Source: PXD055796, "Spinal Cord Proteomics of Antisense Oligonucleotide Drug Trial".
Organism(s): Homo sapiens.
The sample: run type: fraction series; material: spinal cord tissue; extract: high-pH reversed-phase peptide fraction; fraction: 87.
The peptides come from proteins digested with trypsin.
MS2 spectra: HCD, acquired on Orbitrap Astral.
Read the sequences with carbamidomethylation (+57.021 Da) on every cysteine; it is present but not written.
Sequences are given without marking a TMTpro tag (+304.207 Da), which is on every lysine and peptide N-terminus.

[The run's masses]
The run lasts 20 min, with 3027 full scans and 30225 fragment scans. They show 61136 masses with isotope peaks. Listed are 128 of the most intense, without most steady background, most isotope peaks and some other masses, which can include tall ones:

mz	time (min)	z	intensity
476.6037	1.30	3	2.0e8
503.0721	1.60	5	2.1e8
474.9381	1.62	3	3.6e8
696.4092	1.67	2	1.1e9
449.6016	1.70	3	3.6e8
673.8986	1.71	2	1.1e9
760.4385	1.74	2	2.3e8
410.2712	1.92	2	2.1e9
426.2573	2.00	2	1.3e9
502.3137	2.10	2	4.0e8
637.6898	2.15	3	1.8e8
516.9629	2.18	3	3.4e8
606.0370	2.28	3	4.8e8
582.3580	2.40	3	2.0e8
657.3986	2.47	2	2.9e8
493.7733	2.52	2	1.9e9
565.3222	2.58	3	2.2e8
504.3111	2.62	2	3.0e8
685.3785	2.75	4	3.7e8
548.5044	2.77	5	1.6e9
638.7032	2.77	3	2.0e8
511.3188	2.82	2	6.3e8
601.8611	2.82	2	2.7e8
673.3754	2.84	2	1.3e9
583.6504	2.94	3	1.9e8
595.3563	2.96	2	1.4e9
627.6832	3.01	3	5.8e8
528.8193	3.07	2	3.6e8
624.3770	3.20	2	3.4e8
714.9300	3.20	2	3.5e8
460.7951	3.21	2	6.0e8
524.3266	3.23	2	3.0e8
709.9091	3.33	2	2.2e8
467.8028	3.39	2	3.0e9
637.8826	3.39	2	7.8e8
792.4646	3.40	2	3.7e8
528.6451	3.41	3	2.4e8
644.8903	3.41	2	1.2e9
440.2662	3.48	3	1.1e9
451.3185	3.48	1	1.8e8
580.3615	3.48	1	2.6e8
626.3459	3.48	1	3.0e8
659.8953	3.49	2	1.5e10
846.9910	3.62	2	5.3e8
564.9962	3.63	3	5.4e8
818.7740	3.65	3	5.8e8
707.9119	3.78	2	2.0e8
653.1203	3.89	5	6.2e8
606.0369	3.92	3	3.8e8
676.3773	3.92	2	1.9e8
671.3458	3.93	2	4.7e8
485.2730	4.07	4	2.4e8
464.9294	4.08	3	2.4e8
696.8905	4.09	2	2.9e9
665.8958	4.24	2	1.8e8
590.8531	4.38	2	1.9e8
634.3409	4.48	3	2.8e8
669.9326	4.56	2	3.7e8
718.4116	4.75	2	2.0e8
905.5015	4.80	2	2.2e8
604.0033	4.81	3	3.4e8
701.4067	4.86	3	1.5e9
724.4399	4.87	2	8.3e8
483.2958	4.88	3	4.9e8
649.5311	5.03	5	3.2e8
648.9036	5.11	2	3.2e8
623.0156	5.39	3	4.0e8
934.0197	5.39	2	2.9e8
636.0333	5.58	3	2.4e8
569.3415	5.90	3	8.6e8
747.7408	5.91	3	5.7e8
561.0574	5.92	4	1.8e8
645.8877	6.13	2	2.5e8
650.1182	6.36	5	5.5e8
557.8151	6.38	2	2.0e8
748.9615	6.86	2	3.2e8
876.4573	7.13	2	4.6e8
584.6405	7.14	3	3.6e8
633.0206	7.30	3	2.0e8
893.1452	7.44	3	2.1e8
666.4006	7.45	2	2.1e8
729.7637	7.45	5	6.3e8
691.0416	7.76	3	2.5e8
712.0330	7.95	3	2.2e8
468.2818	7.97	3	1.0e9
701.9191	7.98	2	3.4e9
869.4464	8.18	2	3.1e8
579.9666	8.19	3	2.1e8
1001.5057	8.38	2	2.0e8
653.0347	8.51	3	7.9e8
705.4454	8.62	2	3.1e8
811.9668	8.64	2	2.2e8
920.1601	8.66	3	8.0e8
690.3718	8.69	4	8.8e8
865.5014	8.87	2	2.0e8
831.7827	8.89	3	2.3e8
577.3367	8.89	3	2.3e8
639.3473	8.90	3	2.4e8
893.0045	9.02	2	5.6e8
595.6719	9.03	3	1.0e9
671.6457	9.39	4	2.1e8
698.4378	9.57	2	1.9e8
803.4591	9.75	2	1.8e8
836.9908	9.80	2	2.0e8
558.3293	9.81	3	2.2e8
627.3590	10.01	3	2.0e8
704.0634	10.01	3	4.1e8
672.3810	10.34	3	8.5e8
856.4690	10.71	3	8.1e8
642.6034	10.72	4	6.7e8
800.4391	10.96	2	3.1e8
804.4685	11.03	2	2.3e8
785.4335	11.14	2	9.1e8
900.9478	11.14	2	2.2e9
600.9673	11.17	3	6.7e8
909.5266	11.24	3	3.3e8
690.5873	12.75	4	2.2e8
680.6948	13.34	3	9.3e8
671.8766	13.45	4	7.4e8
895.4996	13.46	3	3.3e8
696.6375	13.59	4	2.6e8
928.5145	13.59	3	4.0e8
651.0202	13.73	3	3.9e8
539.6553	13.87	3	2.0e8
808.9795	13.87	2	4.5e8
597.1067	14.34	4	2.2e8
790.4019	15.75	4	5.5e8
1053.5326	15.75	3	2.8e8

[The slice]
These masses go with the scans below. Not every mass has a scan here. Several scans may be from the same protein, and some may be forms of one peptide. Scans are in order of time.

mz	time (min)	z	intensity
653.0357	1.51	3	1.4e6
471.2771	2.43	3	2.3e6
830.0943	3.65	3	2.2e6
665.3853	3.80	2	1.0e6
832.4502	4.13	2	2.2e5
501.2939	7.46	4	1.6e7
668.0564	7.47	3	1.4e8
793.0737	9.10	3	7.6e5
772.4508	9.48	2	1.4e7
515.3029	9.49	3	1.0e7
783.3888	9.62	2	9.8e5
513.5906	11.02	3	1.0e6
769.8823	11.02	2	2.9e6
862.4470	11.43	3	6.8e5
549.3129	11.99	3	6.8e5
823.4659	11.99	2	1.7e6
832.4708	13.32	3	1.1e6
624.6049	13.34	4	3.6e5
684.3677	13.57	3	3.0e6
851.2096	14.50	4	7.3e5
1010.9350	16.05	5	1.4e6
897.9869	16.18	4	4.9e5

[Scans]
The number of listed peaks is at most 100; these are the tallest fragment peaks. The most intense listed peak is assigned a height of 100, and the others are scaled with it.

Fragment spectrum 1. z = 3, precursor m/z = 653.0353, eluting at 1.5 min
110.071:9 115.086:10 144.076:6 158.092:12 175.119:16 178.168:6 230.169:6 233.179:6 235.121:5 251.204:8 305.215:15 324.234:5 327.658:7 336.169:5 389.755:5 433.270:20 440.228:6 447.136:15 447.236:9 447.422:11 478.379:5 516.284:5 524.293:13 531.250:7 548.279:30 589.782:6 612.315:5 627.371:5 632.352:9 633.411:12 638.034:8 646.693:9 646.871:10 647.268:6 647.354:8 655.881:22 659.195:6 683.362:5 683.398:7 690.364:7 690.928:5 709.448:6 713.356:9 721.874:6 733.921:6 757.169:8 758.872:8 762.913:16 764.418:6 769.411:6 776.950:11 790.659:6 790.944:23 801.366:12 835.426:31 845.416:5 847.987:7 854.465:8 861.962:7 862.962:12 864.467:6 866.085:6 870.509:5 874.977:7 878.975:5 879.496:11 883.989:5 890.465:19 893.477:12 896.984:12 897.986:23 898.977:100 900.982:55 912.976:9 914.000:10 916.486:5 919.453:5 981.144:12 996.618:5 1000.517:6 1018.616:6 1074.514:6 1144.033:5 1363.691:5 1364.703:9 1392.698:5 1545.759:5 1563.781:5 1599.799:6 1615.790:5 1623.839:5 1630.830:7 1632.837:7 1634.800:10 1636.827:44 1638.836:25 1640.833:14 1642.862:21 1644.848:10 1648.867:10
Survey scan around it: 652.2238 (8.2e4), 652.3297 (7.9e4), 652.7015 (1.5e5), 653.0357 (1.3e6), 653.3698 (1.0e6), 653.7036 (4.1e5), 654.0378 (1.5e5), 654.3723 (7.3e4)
Ions assigned: 175.119: y1 +R; 548.279: y6; 647.354: y7 +V; 835.426: y9 +ST; 762.913: y12 2+ +KQE; 433.270: b1 +Q; 655.881: b6 2+; 733.921: b8 2+ +VG; 790.944: b10 2+ +GG; 158.092: y1-NH3; 531.250: y6-NH3; 1074.514: y11-H2O; 646.871: b6-H2O 2+; 305.215: tag ion
Candidate: QKQESTVGGGTTR
Conf.: 0.99
Also possible: none close

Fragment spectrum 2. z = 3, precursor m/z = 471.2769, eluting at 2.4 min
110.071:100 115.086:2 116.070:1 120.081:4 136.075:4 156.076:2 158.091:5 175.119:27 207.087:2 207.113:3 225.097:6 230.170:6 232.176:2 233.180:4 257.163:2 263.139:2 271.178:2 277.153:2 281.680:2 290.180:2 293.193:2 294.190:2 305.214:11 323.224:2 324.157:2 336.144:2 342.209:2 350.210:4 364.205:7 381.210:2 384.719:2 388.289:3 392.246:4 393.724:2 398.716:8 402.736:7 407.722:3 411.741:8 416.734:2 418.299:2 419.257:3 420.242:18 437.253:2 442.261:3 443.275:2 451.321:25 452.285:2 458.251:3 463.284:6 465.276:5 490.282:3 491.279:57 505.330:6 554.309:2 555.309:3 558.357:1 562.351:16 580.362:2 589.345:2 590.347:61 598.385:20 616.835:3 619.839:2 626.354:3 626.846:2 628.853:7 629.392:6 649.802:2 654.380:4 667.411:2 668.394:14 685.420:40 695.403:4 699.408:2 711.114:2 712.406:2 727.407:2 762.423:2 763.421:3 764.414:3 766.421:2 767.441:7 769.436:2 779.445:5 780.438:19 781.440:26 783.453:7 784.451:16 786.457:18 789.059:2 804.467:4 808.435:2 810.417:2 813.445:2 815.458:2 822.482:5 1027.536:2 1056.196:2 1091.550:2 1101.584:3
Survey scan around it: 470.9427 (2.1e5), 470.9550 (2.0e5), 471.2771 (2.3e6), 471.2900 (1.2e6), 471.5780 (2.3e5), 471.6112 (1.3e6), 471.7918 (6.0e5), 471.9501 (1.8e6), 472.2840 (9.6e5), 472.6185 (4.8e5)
Ions assigned: 451.321: y1 +K; 598.385: y2 +F; 685.420: y3 +S; 822.482: y4 +H; 411.741: y4 2+; 420.242: b1 +D; 491.279: b2 +A; 590.347: b3 +V; 727.407: b4 +H; 364.205: b4 2+; 407.722: b5 2+ +S; 667.411: y3-H2O; 668.394: y3-NH3; 804.467: y4-H2O; 402.736: y4-H2O 2+; 398.716: b5-H2O 2+; 392.246: a1; 463.284: a2; 562.351: a3; 699.408: a4; 465.276: precursor-H2O 3+; 207.087: internal-HS-H2O; 225.097: internal-HS; 110.071: Imm-H; 120.081: Imm-F; 305.214: tag ion
Candidate: DAVHSFK
Conf.: 0.99
Also possible: none close

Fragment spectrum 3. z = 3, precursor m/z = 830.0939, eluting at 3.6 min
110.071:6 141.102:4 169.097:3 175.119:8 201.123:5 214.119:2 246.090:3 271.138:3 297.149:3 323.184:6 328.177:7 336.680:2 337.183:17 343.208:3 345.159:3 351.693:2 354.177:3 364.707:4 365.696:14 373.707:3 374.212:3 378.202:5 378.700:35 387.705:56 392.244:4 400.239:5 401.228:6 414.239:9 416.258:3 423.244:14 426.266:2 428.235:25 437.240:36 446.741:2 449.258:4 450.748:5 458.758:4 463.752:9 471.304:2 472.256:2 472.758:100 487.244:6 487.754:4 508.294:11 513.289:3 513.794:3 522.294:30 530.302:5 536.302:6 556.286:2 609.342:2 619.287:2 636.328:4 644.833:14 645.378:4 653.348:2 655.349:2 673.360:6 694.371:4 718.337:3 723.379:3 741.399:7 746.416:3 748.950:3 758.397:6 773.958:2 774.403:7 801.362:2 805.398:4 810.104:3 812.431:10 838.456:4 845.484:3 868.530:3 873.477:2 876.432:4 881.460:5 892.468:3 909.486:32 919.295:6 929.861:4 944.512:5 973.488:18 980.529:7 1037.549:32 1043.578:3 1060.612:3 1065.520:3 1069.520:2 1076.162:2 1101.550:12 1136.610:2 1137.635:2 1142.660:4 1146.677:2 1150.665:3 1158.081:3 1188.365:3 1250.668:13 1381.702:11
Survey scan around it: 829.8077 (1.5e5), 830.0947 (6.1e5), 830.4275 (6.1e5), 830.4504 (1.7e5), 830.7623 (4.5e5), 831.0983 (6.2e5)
Ions assigned: 175.119: y1 +R; 416.258: y4 +AAV; 530.302: y5 +N; 805.398: y8 +AGM(ox); 876.432: y9 +A; 973.488: y10 +P; 487.244: y10 2+; 1101.550: y12 +GA; 392.244: b1 +S; 536.302: b3 +GS; 673.360: b4 +H; 337.183: b4 2+; 774.403: b5 +T; 387.705: b5 2+; 873.477: b6 +V; 437.240: b6 2+; 944.512: b7 +A; 472.758: b7 2+; 1043.578: b8 +V; 522.294: b8 2+; 644.833: b10 2+ +MN; 694.371: b11 2+ +V; 758.397: b13 2+ +GA; 741.399: y8-CH4SO; 812.431: y9-CH4SO; 909.486: y10-CH4SO; 980.529: y11-CH4SO; 1037.549: y12-CH4SO; 1136.610: y13-CH4SO; 1381.702: y15-CH4SO; 655.349: b4-H2O; 328.177: b4-H2O 2+; 378.700: b5-H2O 2+; 428.235: b6-H2O 2+; 463.752: b7-H2O 2+; 513.289: b8-H2O 2+; 636.328: b10-NH3 2+; 845.484: a6; 141.102: internal-AP-CO; 169.097: internal-AP; 201.123: internal-TV; 214.119: internal-NV; 246.090: internal-MN; 271.138: internal-NVG; 345.159: internal-VMN; 110.071: Imm-H; 513.794: b8-H2O 2+ 13C
Candidate: SGSHTVAVMNVGAPAAGM(ox)NAAVR
Conf.: 0.99
Also possible: none close

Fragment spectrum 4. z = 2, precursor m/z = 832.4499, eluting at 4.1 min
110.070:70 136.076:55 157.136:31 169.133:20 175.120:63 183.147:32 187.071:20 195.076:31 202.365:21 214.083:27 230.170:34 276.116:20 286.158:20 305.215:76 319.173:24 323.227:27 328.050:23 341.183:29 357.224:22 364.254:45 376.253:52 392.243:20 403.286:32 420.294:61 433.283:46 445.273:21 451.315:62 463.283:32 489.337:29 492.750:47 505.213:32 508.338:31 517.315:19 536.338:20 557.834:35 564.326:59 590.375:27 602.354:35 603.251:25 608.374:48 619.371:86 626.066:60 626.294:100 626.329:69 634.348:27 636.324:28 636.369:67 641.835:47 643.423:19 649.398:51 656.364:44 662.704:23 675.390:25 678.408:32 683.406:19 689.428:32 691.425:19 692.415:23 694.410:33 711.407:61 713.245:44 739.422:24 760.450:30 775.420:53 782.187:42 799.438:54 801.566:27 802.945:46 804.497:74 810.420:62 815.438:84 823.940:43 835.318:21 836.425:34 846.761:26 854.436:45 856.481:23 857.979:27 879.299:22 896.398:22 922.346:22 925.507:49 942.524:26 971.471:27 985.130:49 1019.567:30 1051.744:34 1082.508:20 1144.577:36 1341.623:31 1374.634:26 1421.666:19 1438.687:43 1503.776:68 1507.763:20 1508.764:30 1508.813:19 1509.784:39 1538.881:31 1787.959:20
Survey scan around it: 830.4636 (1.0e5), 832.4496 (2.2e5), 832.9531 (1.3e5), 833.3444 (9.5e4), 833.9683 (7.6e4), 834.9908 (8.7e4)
Ions assigned: 451.315: y1 +K; 739.422: y3 +QC; 854.436: y4 +D; 376.253: b1 +A; 463.283: b2 +S; 564.326: b3 +T; 711.407: b4 +F; 925.507: b6 +VD; 836.425: y4-H2O; 636.324: y8-NH3 2+; 445.273: b2-H2O; 536.338: a3; 683.406: a4; 823.940: precursor-NH3 2+; 305.215: tag ion
Candidate: ASTFVDQCK
Conf.: 0.80
Also possible: none of these, 0.20

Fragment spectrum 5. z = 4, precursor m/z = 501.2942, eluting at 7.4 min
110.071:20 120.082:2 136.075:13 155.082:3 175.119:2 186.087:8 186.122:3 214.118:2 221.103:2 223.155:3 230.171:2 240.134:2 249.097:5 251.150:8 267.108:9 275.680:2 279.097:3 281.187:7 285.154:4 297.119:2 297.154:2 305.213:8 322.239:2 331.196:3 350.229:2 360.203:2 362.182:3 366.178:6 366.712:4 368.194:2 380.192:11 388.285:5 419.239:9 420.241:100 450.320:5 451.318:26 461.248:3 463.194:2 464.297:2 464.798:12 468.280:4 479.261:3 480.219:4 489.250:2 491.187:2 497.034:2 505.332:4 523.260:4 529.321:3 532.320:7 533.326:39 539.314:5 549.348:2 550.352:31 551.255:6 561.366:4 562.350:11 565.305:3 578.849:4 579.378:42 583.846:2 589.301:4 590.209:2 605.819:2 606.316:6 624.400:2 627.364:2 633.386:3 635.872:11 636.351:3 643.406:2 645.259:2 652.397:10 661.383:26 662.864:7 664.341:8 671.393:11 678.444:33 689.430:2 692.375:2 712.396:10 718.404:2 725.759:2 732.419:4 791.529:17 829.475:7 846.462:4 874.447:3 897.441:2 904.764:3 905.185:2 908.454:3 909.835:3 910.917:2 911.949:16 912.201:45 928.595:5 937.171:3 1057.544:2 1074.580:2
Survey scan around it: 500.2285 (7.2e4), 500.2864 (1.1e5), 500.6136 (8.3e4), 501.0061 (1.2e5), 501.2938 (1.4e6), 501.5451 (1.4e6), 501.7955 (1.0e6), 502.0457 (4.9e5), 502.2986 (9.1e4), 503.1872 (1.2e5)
Ions assigned: 451.318: y1 +K; 579.378: y2 +Q; 678.444: y3 +V; 791.529: y4 +L; 928.595: y5 +H; 464.798: y5 2+; 529.321: y6 2+ +E; 578.849: y7 2+ +V; 635.872: y8 2+ +N; 671.393: y9 2+ +A; 420.241: b1 +D; 533.326: b2 +L; 661.383: b3 +Q; 732.419: b4 +A; 846.462: b5 +N; 1074.580: b7 +VE; 606.316: b8 2+ +H; 662.864: b9 2+ +L; 712.396: b10 2+ +V; 561.366: y2-H2O; 562.350: y2-NH3; 627.364: y8-NH3 2+; 1057.544: b7-NH3; 505.332: a2; 633.386: a3; 497.034: precursor-NH3 4+; 186.087: internal-AN; 186.122: internal-NV-CO; 214.118: internal-NV; 223.155: internal-HL-CO; 249.097: internal-EH-H2O; 251.150: internal-HL; 267.108: internal-EH; 285.154: internal-ANV; 362.182: internal-EHL-H2O; 366.178: internal-VEH; 380.192: internal-EHL; 479.261: internal-VEHL; 480.219: internal-NVEH; 110.071: Imm-H; 305.213: tag ion
Candidate: DLQANVEHLVQK
Conf.: 0.99
Also possible: none close

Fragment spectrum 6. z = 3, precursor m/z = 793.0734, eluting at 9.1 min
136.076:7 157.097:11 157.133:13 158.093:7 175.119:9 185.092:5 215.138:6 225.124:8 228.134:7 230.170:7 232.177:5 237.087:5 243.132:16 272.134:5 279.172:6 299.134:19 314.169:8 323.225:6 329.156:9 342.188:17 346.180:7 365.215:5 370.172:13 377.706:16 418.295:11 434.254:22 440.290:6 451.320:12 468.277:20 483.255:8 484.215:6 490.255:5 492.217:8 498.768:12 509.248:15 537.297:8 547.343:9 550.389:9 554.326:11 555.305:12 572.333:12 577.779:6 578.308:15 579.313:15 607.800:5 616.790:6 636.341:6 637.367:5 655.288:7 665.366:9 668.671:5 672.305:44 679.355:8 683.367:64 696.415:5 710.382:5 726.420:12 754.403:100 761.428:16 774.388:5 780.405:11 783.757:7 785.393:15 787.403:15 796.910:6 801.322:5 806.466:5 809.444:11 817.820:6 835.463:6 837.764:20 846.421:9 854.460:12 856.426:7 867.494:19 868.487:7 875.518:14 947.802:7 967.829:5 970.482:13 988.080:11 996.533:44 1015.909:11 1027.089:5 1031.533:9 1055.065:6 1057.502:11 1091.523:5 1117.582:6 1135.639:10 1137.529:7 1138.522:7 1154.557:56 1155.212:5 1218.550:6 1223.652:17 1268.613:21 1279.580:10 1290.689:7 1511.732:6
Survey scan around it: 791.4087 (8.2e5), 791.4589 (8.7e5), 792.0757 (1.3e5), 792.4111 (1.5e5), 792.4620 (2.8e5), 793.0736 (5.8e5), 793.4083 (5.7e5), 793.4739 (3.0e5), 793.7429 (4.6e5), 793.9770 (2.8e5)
Ions assigned: 175.119: y1 +R; 346.180: y3 +GN; 509.248: y4 +Y; 672.305: y5 +Y; 785.393: y6 +I; 856.426: y7 +A; 970.482: y8 +N; 1057.502: y9 +S; 1154.557: y10 +P; 577.779: y10 2+; 1268.613: y11 +N; 468.277: b1 +Y; 555.305: b2 +S; 683.367: b3 +Q; 754.403: b4 +A; 867.494: b5 +I; 996.533: b6 +E; 1223.652: b8 +LN; 158.093: y1-NH3; 272.134: y2-NH3; 329.156: y3-NH3; 492.217: y4-NH3; 655.288: y5-NH3; 1137.529: y10-NH3; 537.297: b2-H2O; 665.366: b3-H2O; 440.290: a1; 787.403: precursor-NH3 3+; 157.097: internal-PS-CO; 185.092: internal-PS; 215.138: internal-IE-CO; 225.124: internal-IE-H2O; 228.134: internal-LN; 243.132: internal-IE; 299.134: internal-NPS; 314.169: internal-AIE; 370.172: internal-PSNA; 483.255: internal-PSNAI; 136.076: Imm-Y
Candidate: YSQAIELNPSNAIYYGNR
Conf.: 0.99
Also possible: none close

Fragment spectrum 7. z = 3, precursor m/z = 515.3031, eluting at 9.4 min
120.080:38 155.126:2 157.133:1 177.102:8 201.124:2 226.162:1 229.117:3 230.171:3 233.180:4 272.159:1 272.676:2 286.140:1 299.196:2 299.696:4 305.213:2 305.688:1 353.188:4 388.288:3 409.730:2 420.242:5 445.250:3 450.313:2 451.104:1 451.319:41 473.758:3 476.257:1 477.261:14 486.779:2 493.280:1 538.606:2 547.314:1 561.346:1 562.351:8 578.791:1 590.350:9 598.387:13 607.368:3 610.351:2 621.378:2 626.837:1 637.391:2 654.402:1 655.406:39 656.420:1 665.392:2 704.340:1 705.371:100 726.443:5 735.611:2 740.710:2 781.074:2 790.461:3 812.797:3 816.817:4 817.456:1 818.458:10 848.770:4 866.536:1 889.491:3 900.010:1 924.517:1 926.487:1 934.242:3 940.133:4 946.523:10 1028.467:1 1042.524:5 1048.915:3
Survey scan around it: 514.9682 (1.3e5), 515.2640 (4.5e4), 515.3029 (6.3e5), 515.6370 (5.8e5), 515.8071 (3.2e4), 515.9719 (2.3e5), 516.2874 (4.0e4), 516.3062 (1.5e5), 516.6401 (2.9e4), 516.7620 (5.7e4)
Ions assigned: 451.319: y1 +K; 226.162: y1 2+; 598.387: y2 +F; 299.696: y2 2+; 655.406: y3 +G; 726.443: y4 +A; 420.242: b1 +D; 477.261: b2 +G; 590.350: b3 +I; 705.371: b4 +D; 818.458: b5 +L; 889.491: b6 +A; 946.523: b7 +G; 562.351: a3; 790.461: a5; 201.124: internal-ID-CO; 229.117: internal-ID; 286.140: internal-GID; 120.080: Imm-F; 305.213: tag ion
Candidate: DGIDLAGFK
Conf.: 0.99
Also possible: none close

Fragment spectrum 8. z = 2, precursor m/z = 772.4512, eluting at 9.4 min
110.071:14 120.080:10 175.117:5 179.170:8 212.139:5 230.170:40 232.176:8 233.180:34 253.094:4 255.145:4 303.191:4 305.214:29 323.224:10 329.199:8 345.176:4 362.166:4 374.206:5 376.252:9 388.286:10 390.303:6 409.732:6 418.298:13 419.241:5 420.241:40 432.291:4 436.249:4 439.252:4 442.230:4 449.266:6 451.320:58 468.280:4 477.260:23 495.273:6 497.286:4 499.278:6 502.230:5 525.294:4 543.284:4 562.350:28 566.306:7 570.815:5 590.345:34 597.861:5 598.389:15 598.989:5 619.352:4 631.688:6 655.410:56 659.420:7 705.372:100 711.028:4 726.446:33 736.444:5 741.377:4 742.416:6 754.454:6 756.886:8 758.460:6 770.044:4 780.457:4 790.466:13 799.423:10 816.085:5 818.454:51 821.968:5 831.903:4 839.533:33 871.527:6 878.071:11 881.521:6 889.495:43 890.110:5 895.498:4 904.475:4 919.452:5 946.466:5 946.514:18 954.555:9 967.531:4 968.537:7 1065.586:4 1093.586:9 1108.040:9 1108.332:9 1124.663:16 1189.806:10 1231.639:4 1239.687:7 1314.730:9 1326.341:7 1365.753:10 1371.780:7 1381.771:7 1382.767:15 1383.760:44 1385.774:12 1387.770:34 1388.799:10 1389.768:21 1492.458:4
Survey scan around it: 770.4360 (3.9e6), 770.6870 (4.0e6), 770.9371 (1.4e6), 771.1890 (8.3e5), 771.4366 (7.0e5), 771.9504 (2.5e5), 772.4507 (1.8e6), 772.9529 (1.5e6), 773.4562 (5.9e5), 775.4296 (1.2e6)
Same neutral mass as scan 7, in a different charge state and at about the same time. Shared peaks include that scan's b4, b5, b6, b7, y1, y2, y3 and y4.
Ions assigned: 451.320: y1 +K; 598.389: y2 +F; 655.410: y3 +G; 726.446: y4 +A; 839.533: y5 +L; 954.555: y6 +D; 1124.663: y8 +GI; 420.241: b1 +D; 477.260: b2 +G; 590.345: b3 +I; 705.372: b4 +D; 818.454: b5 +L; 889.495: b6 +A; 946.514: b7 +G; 1093.586: b8 +F; 449.266: a2; 562.350: a3; 790.466: a5; 1065.586: a8; 120.080: Imm-F; 305.214: tag ion
Candidate: DGIDLAGFK
Conf.: 0.99
Also possible: none close

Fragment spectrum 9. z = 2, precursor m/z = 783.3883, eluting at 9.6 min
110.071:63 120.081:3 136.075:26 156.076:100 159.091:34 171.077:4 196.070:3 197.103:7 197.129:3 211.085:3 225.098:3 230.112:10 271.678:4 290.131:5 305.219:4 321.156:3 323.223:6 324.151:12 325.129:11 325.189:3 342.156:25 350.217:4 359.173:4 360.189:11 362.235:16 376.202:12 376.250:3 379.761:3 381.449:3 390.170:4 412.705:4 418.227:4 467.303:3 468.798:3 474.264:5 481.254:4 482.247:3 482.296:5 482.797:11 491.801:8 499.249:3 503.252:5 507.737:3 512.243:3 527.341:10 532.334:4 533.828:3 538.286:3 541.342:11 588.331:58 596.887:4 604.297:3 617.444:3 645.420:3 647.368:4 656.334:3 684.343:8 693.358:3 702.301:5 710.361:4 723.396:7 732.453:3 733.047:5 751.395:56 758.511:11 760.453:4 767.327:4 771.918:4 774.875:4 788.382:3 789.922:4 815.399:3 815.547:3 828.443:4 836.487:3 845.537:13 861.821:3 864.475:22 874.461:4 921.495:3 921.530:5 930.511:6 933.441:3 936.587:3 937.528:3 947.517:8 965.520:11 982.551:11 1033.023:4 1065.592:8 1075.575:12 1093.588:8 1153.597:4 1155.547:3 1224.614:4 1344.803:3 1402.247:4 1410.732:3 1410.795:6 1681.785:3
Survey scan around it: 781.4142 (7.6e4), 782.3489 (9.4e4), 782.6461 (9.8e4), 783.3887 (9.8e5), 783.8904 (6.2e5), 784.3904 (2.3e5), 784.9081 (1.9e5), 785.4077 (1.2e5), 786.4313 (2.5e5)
Ions assigned: 156.076: y1 +H; 342.156: y2 +W; 702.301: y5 +TQM; 815.399: y6 +L; 362.235: b1 +G; 588.331: b3 +PE; 751.395: b4 +Y; 864.475: b5 +L; 965.520: b6 +T; 1093.588: b7 +Q; 1224.614: b8 +M; 947.517: b6-H2O; 1075.575: b7-H2O; 723.396: a4; 836.487: a5; 937.528: a6; 1065.592: a7; 774.875: precursor-NH3 2+; 230.112: internal-TQ; 503.252: internal-PEYL; 604.297: internal-PEYLT; 110.071: Imm-H; 136.075: Imm-Y; 159.091: Imm-W
Candidate: GPEYLTQMWH
Conf.: 0.99
Also possible: none close

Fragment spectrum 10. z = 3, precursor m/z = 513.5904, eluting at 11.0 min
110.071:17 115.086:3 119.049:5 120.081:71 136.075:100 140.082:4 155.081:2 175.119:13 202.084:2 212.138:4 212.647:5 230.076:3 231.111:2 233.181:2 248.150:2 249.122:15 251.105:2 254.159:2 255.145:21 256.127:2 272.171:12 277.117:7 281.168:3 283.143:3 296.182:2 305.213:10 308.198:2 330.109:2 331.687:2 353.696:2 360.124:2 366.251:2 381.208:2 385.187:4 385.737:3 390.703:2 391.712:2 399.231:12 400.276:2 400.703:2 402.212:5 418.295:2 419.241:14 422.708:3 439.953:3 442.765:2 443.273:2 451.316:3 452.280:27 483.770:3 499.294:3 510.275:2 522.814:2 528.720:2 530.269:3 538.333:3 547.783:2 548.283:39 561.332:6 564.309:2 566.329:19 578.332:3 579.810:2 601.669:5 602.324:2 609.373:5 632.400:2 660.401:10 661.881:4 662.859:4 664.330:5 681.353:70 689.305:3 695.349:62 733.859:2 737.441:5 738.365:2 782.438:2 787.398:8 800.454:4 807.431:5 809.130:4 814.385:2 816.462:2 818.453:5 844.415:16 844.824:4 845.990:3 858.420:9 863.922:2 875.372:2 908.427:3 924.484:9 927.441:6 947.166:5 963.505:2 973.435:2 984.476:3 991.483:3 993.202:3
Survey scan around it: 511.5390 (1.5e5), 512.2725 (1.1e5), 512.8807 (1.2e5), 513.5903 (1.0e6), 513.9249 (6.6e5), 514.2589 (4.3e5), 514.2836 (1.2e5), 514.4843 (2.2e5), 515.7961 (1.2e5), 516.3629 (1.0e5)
Ions assigned: 175.119: y1 +R; 272.171: y2 +P; 419.241: y3 +F; 548.283: y4 +E; 695.349: y5 +F; 858.420: y6 +Y; 973.435: y7 +D; 452.280: b1 +F; 566.329: b2 +N; 681.353: b3 +D; 844.415: b4 +Y; 991.483: b5 +F; 254.159: y2-H2O; 255.145: y2-NH3; 402.212: y3-NH3; 530.269: y4-H2O; 664.330: b3-NH3; 538.333: a2; 202.084: internal-ND-CO; 230.076: internal-ND; 249.122: internal-FE-CO; 277.117: internal-FE; 120.081: Imm-F; 136.075: Imm-Y; 305.213: tag ion
Candidate: FNDYFEFPR
Conf.: 0.99
Also possible: none close

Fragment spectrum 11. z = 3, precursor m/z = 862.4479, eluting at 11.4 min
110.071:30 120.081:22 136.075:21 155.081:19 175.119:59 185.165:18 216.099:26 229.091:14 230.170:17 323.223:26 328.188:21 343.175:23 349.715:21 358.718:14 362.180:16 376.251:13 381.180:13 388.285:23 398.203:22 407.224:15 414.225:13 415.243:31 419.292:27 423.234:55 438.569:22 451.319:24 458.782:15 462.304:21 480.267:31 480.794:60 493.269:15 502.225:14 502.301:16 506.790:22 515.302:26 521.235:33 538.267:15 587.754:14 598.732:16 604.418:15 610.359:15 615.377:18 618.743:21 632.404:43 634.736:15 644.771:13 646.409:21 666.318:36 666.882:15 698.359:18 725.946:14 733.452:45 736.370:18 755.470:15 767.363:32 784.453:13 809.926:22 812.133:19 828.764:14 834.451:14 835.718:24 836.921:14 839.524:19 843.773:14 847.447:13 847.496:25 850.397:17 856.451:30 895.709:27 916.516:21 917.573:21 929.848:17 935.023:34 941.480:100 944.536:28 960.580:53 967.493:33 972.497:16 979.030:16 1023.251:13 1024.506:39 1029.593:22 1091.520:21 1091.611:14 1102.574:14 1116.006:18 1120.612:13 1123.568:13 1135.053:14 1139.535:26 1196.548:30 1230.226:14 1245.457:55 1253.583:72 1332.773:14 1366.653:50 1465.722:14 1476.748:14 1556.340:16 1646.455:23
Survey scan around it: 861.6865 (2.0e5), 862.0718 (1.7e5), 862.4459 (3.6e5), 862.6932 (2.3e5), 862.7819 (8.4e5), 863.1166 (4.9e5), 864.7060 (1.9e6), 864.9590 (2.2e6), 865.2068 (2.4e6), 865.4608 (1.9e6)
Ions assigned: 175.119: y1 +R; 423.234: y3 +TF; 538.267: y4 +D; 666.318: y6 +GA; 767.363: y7 +T; 967.493: y9 +SL; 1024.506: y10 +G; 1139.535: y11 +D; 1196.548: y12 +G; 1253.583: y13 +G; 1366.653: y14 +I; 1465.722: y15 +V; 462.304: b1 +R(cit); 632.404: b3 +GI; 733.452: b4 +T; 847.496: b5 +N; 960.580: b6 +L; 480.794: b6 2+; 1120.612: b7 +C; 1332.773: b9 +VI; 666.882: b9 2+; 809.926: b13 2+; 521.235: y4-NH3; 502.301: b2-NH3; 615.377: b3-NH3; 358.718: b4-NH3 2+; 415.243: b5-H2O 2+; 1123.568: b20-H2O 2+; 604.418: a3; 856.451: precursor-H2O 3+; 216.099: internal-TN; 120.081: Imm-F
Candidate: R(cit)GITNLCVIGGDGSLTGADTFR
Conf.: 0.90
Also possible: none close

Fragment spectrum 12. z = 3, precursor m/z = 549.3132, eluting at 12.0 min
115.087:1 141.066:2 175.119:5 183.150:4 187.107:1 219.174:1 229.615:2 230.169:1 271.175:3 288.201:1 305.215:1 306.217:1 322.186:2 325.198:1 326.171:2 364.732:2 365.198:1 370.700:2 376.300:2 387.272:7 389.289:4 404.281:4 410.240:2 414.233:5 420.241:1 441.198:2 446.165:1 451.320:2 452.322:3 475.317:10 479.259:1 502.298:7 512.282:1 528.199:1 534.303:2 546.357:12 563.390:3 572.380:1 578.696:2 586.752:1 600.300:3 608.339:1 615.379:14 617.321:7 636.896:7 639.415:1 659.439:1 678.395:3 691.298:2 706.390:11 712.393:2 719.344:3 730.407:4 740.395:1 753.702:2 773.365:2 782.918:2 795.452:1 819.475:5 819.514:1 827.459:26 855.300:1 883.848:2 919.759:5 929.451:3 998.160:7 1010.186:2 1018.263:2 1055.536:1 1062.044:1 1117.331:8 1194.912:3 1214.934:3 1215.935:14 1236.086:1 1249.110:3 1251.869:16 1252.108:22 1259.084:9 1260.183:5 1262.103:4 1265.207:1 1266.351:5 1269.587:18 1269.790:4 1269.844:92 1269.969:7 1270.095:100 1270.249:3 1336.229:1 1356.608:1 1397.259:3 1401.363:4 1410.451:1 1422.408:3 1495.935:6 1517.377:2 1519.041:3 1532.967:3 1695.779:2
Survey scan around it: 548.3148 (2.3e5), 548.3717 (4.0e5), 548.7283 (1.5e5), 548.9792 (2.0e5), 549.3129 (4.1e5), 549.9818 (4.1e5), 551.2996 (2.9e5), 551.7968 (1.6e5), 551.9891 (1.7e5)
Ions assigned: 175.119: y1 +R; 288.201: y2 +L; 387.272: y3 +V; 502.298: y4 +D; 617.321: y5 +D; 730.407: y6 +I; 827.459: y7 +P; 414.233: y7 2+; 404.281: b1 +V; 475.317: b2 +A; 546.357: b3 +A; 706.390: b4 +C; 819.475: b5 +L; 271.175: y2-NH3; 600.300: y5-NH3; 712.393: y6-H2O; 678.395: a4; 305.215: tag ion
Candidate: VAACLPIDDVLR
Conf.: 0.99
Also possible: none close

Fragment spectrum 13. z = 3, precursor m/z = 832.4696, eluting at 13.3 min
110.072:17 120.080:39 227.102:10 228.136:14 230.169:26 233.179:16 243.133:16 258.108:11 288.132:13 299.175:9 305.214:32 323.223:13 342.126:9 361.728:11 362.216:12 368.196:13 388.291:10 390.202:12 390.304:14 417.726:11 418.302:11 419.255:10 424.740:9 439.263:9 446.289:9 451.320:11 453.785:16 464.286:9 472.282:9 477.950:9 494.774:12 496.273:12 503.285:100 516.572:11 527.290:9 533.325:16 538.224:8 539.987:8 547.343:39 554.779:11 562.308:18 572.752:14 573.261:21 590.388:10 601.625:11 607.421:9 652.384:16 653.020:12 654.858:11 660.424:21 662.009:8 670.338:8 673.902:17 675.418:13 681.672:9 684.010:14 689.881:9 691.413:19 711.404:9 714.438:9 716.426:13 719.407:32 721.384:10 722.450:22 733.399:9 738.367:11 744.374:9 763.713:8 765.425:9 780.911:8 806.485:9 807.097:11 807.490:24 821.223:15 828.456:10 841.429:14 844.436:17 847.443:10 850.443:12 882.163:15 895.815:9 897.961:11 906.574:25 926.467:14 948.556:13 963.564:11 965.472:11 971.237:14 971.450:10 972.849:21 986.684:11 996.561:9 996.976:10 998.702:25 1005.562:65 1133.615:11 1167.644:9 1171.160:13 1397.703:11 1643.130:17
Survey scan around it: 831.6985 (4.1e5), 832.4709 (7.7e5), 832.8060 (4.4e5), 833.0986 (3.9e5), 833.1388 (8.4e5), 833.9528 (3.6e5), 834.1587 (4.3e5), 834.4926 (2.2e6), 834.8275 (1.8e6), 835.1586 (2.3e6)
Ions assigned: 451.320: y1 +K; 607.421: y2 +R; 722.450: y3 +D; 361.728: y3 2+; 1005.562: y6 +PAD; 503.285: y6 2+; 418.302: b1 +I; 547.343: b2 +E; 660.424: b3 +L; 807.490: b4 +F; 906.574: b5 +V; 590.388: y2-NH3; 494.774: y6-NH3 2+; 390.304: a1; 390.202: internal-ELF; 120.080: Imm-F; 305.214: tag ion
Candidate: IELFVGGELIDPADDRK
Conf.: 0.99
Also possible: none close

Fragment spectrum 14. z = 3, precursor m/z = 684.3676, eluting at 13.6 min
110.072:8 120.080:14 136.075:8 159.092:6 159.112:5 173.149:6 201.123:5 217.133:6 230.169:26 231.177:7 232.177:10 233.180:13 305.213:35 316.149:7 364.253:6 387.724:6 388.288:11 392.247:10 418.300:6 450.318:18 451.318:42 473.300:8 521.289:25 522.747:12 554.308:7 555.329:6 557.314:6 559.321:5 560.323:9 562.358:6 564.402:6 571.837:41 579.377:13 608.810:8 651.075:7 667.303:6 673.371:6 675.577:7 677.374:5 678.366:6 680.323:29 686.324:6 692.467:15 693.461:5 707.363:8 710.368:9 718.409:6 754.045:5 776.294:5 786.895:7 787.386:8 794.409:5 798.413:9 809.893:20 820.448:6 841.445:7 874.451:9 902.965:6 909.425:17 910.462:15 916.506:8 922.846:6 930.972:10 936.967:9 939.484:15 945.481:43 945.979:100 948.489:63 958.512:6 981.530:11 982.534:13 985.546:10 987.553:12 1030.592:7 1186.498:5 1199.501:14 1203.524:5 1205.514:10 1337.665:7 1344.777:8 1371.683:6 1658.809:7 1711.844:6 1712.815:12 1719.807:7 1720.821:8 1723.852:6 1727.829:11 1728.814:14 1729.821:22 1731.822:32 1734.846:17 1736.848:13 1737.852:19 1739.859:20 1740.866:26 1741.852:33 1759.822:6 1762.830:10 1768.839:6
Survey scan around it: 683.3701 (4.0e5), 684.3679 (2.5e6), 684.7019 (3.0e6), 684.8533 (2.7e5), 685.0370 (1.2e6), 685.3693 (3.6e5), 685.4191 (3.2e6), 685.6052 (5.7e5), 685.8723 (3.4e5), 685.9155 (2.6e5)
Ions assigned: 451.318: y1 +K; 579.377: y2 +Q; 692.467: y3 +L; 916.506: y5 +SD(na); 571.837: y7 2+ +LL; 392.247: b1 +S; 521.289: b2 +E; 707.363: b3 +W; 794.409: b4 +S; 909.425: b5 +D; 562.358: y2-NH3; 364.253: a1; 678.366: precursor-H2O 3+; 159.092: Imm-W; 305.213: tag ion
Candidate: SEWSDLLSDLQK, carrying a sodium ion in place of a proton (+21.982 Da) at an undetermined site
Conf.: 0.90
Also possible: none close

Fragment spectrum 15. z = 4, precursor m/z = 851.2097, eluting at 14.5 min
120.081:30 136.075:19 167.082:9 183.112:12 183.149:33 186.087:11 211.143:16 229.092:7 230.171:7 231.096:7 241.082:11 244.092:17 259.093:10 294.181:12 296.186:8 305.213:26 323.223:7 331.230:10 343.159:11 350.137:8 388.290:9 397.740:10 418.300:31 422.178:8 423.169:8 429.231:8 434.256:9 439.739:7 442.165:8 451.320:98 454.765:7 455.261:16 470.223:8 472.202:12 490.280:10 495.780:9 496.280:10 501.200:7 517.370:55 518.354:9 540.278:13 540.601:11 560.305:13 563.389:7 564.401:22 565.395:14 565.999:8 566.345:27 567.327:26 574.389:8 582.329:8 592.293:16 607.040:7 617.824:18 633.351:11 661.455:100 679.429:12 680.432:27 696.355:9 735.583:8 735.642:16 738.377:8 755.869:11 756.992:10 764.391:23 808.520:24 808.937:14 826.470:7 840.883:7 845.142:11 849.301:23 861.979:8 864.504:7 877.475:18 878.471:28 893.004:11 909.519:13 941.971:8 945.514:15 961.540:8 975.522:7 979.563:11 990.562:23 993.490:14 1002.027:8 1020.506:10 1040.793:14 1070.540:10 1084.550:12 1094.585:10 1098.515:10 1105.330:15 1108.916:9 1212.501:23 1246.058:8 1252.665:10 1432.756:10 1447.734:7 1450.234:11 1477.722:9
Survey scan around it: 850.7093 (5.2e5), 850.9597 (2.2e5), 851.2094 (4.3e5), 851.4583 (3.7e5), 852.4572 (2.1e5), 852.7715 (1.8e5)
Ions assigned: 451.320: y1 +K; 564.401: y2 +L; 661.455: y3 +P; 331.230: y3 2+; 808.520: y4 +F; 418.300: b1 +I; 517.370: b2 +V; 680.432: b3 +Y; 979.563: b6 +NNA; 1094.585: b7 +D; 1252.665: b9 +GT; 961.540: b6-H2O; 1477.722: b11-NH3; 244.092: internal-ADG; 472.202: internal-NEVE; 560.305: internal-PITTF; 120.081: Imm-F; 136.075: Imm-Y; 305.213: tag ion
Candidate: IVYNNADGTEINEVEVDPITTFPLK at M+2
Conf.: 0.90
Also possible: none close

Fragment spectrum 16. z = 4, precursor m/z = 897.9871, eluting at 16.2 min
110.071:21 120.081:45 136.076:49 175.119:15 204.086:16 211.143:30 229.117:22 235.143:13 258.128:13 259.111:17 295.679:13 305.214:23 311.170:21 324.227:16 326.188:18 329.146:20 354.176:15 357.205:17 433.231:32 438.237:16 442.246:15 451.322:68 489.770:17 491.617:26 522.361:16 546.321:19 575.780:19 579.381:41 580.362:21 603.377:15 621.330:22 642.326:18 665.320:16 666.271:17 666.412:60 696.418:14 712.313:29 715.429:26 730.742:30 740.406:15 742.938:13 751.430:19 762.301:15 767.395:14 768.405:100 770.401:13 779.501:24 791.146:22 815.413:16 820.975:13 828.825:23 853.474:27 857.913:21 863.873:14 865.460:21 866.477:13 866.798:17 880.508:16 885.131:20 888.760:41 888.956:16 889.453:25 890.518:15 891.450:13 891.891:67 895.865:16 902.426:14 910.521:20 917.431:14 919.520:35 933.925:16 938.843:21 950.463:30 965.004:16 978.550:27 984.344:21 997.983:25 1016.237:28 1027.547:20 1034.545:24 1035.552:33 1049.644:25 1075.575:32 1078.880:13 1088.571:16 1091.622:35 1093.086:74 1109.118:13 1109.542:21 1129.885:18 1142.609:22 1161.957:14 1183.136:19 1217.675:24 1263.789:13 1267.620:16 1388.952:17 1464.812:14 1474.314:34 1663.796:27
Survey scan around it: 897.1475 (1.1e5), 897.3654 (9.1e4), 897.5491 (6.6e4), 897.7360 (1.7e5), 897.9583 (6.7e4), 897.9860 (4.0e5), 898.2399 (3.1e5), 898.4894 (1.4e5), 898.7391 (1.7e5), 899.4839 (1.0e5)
Ions assigned: 451.322: y1 +K; 579.381: y2 +Q; 666.412: y3 +S; 779.501: y4 +L; 621.330: b3 +QMG; 768.405: b4 +F; 865.460: b5 +P; 978.550: b6 +L; 1091.622: b7 +I; 1464.812: b10-H2O; 324.227: internal-PLI; 120.081: Imm-F; 136.076: Imm-Y; 305.214: tag ion
Candidate: QMGFPLIYVEAEQ(deam)VEDDRLLRLSQK at M+2
Conf.: 0.55
Also possible: QMGFPLIYVEAEQVEDDRLLRLSQK at M+3, 0.35
The extra dalton could be deamidation or an isotope peak.

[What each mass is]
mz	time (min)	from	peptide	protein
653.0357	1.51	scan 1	QKQESTVGGGTTR	COL14A1
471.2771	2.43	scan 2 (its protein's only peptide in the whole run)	DAVHSFK	DDHD1 (rests on one peptide)
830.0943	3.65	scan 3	SGSHTVAVMNVGAPAAGM(ox)NAAVR	PFKM
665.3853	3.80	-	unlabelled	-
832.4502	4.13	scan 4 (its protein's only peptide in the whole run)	ASTFVDQCK (uncertain)	ATXN10, if the peptide is right (rests on one peptide)
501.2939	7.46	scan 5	DLQANVEHLVQK	PFKM
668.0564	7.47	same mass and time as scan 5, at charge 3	DLQANVEHLVQK	PFKM
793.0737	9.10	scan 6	YSQAIELNPSNAIYYGNR	PPP5C
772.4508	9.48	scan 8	DGIDLAGFK	COL14A1
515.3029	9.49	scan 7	DGIDLAGFK	COL14A1
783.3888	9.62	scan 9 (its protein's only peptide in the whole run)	GPEYLTQMWH	IPO5 (rests on one peptide)
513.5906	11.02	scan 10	FNDYFEFPR	USP9X (or a close relative)
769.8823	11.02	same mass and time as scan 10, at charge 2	FNDYFEFPR	USP9X (or a close relative)
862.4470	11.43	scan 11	R(cit)GITNLCVIGGDGSLTGADTFR	PFKM
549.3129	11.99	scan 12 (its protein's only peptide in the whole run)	VAACLPIDDVLR	CRBN (rests on one peptide)
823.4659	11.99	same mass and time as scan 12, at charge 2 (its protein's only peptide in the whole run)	VAACLPIDDVLR	CRBN (rests on one peptide)
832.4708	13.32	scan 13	IELFVGGELIDPADDRK	USP9X
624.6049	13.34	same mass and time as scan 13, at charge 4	IELFVGGELIDPADDRK	USP9X
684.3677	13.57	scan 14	SEWSDLLSDLQK plus a sodium ion in place of a proton (+21.982 Da), site not determined	PFKM
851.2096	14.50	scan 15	IVYNNADGTEINEVEVDPITTFPLK at M+2	COL14A1
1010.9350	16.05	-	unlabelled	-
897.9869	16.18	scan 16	QMGFPLIYVEAEQ(deam)VEDDRLLRLSQK at M+2 (uncertain)	NPEPPS

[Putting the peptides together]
- Scans 1, 7, 8 and 15: 3 peptides of Collagen alpha-1(XIV) chain (COL14A1, Q05707). These scans cover residues 567-591, 959-971 and 1223-1231 of its 1796 residues.
- Scans 3, 5, 11 and 14: 4 peptides of ATP-dependent 6-phosphofructokinase, muscle type (PFKM, P08237). These scans cover residues 108-141, 398-420 and 604-615 of its 780 residues.
- Scans 10 and 13: 2 peptides of Ubiquitin carboxyl-terminal hydrolase 9X (USP9X, Q93008). These scans cover residues 932-948 and 1812-1820 of its 2554 residues. 1 of the peptides could also come from a close relative.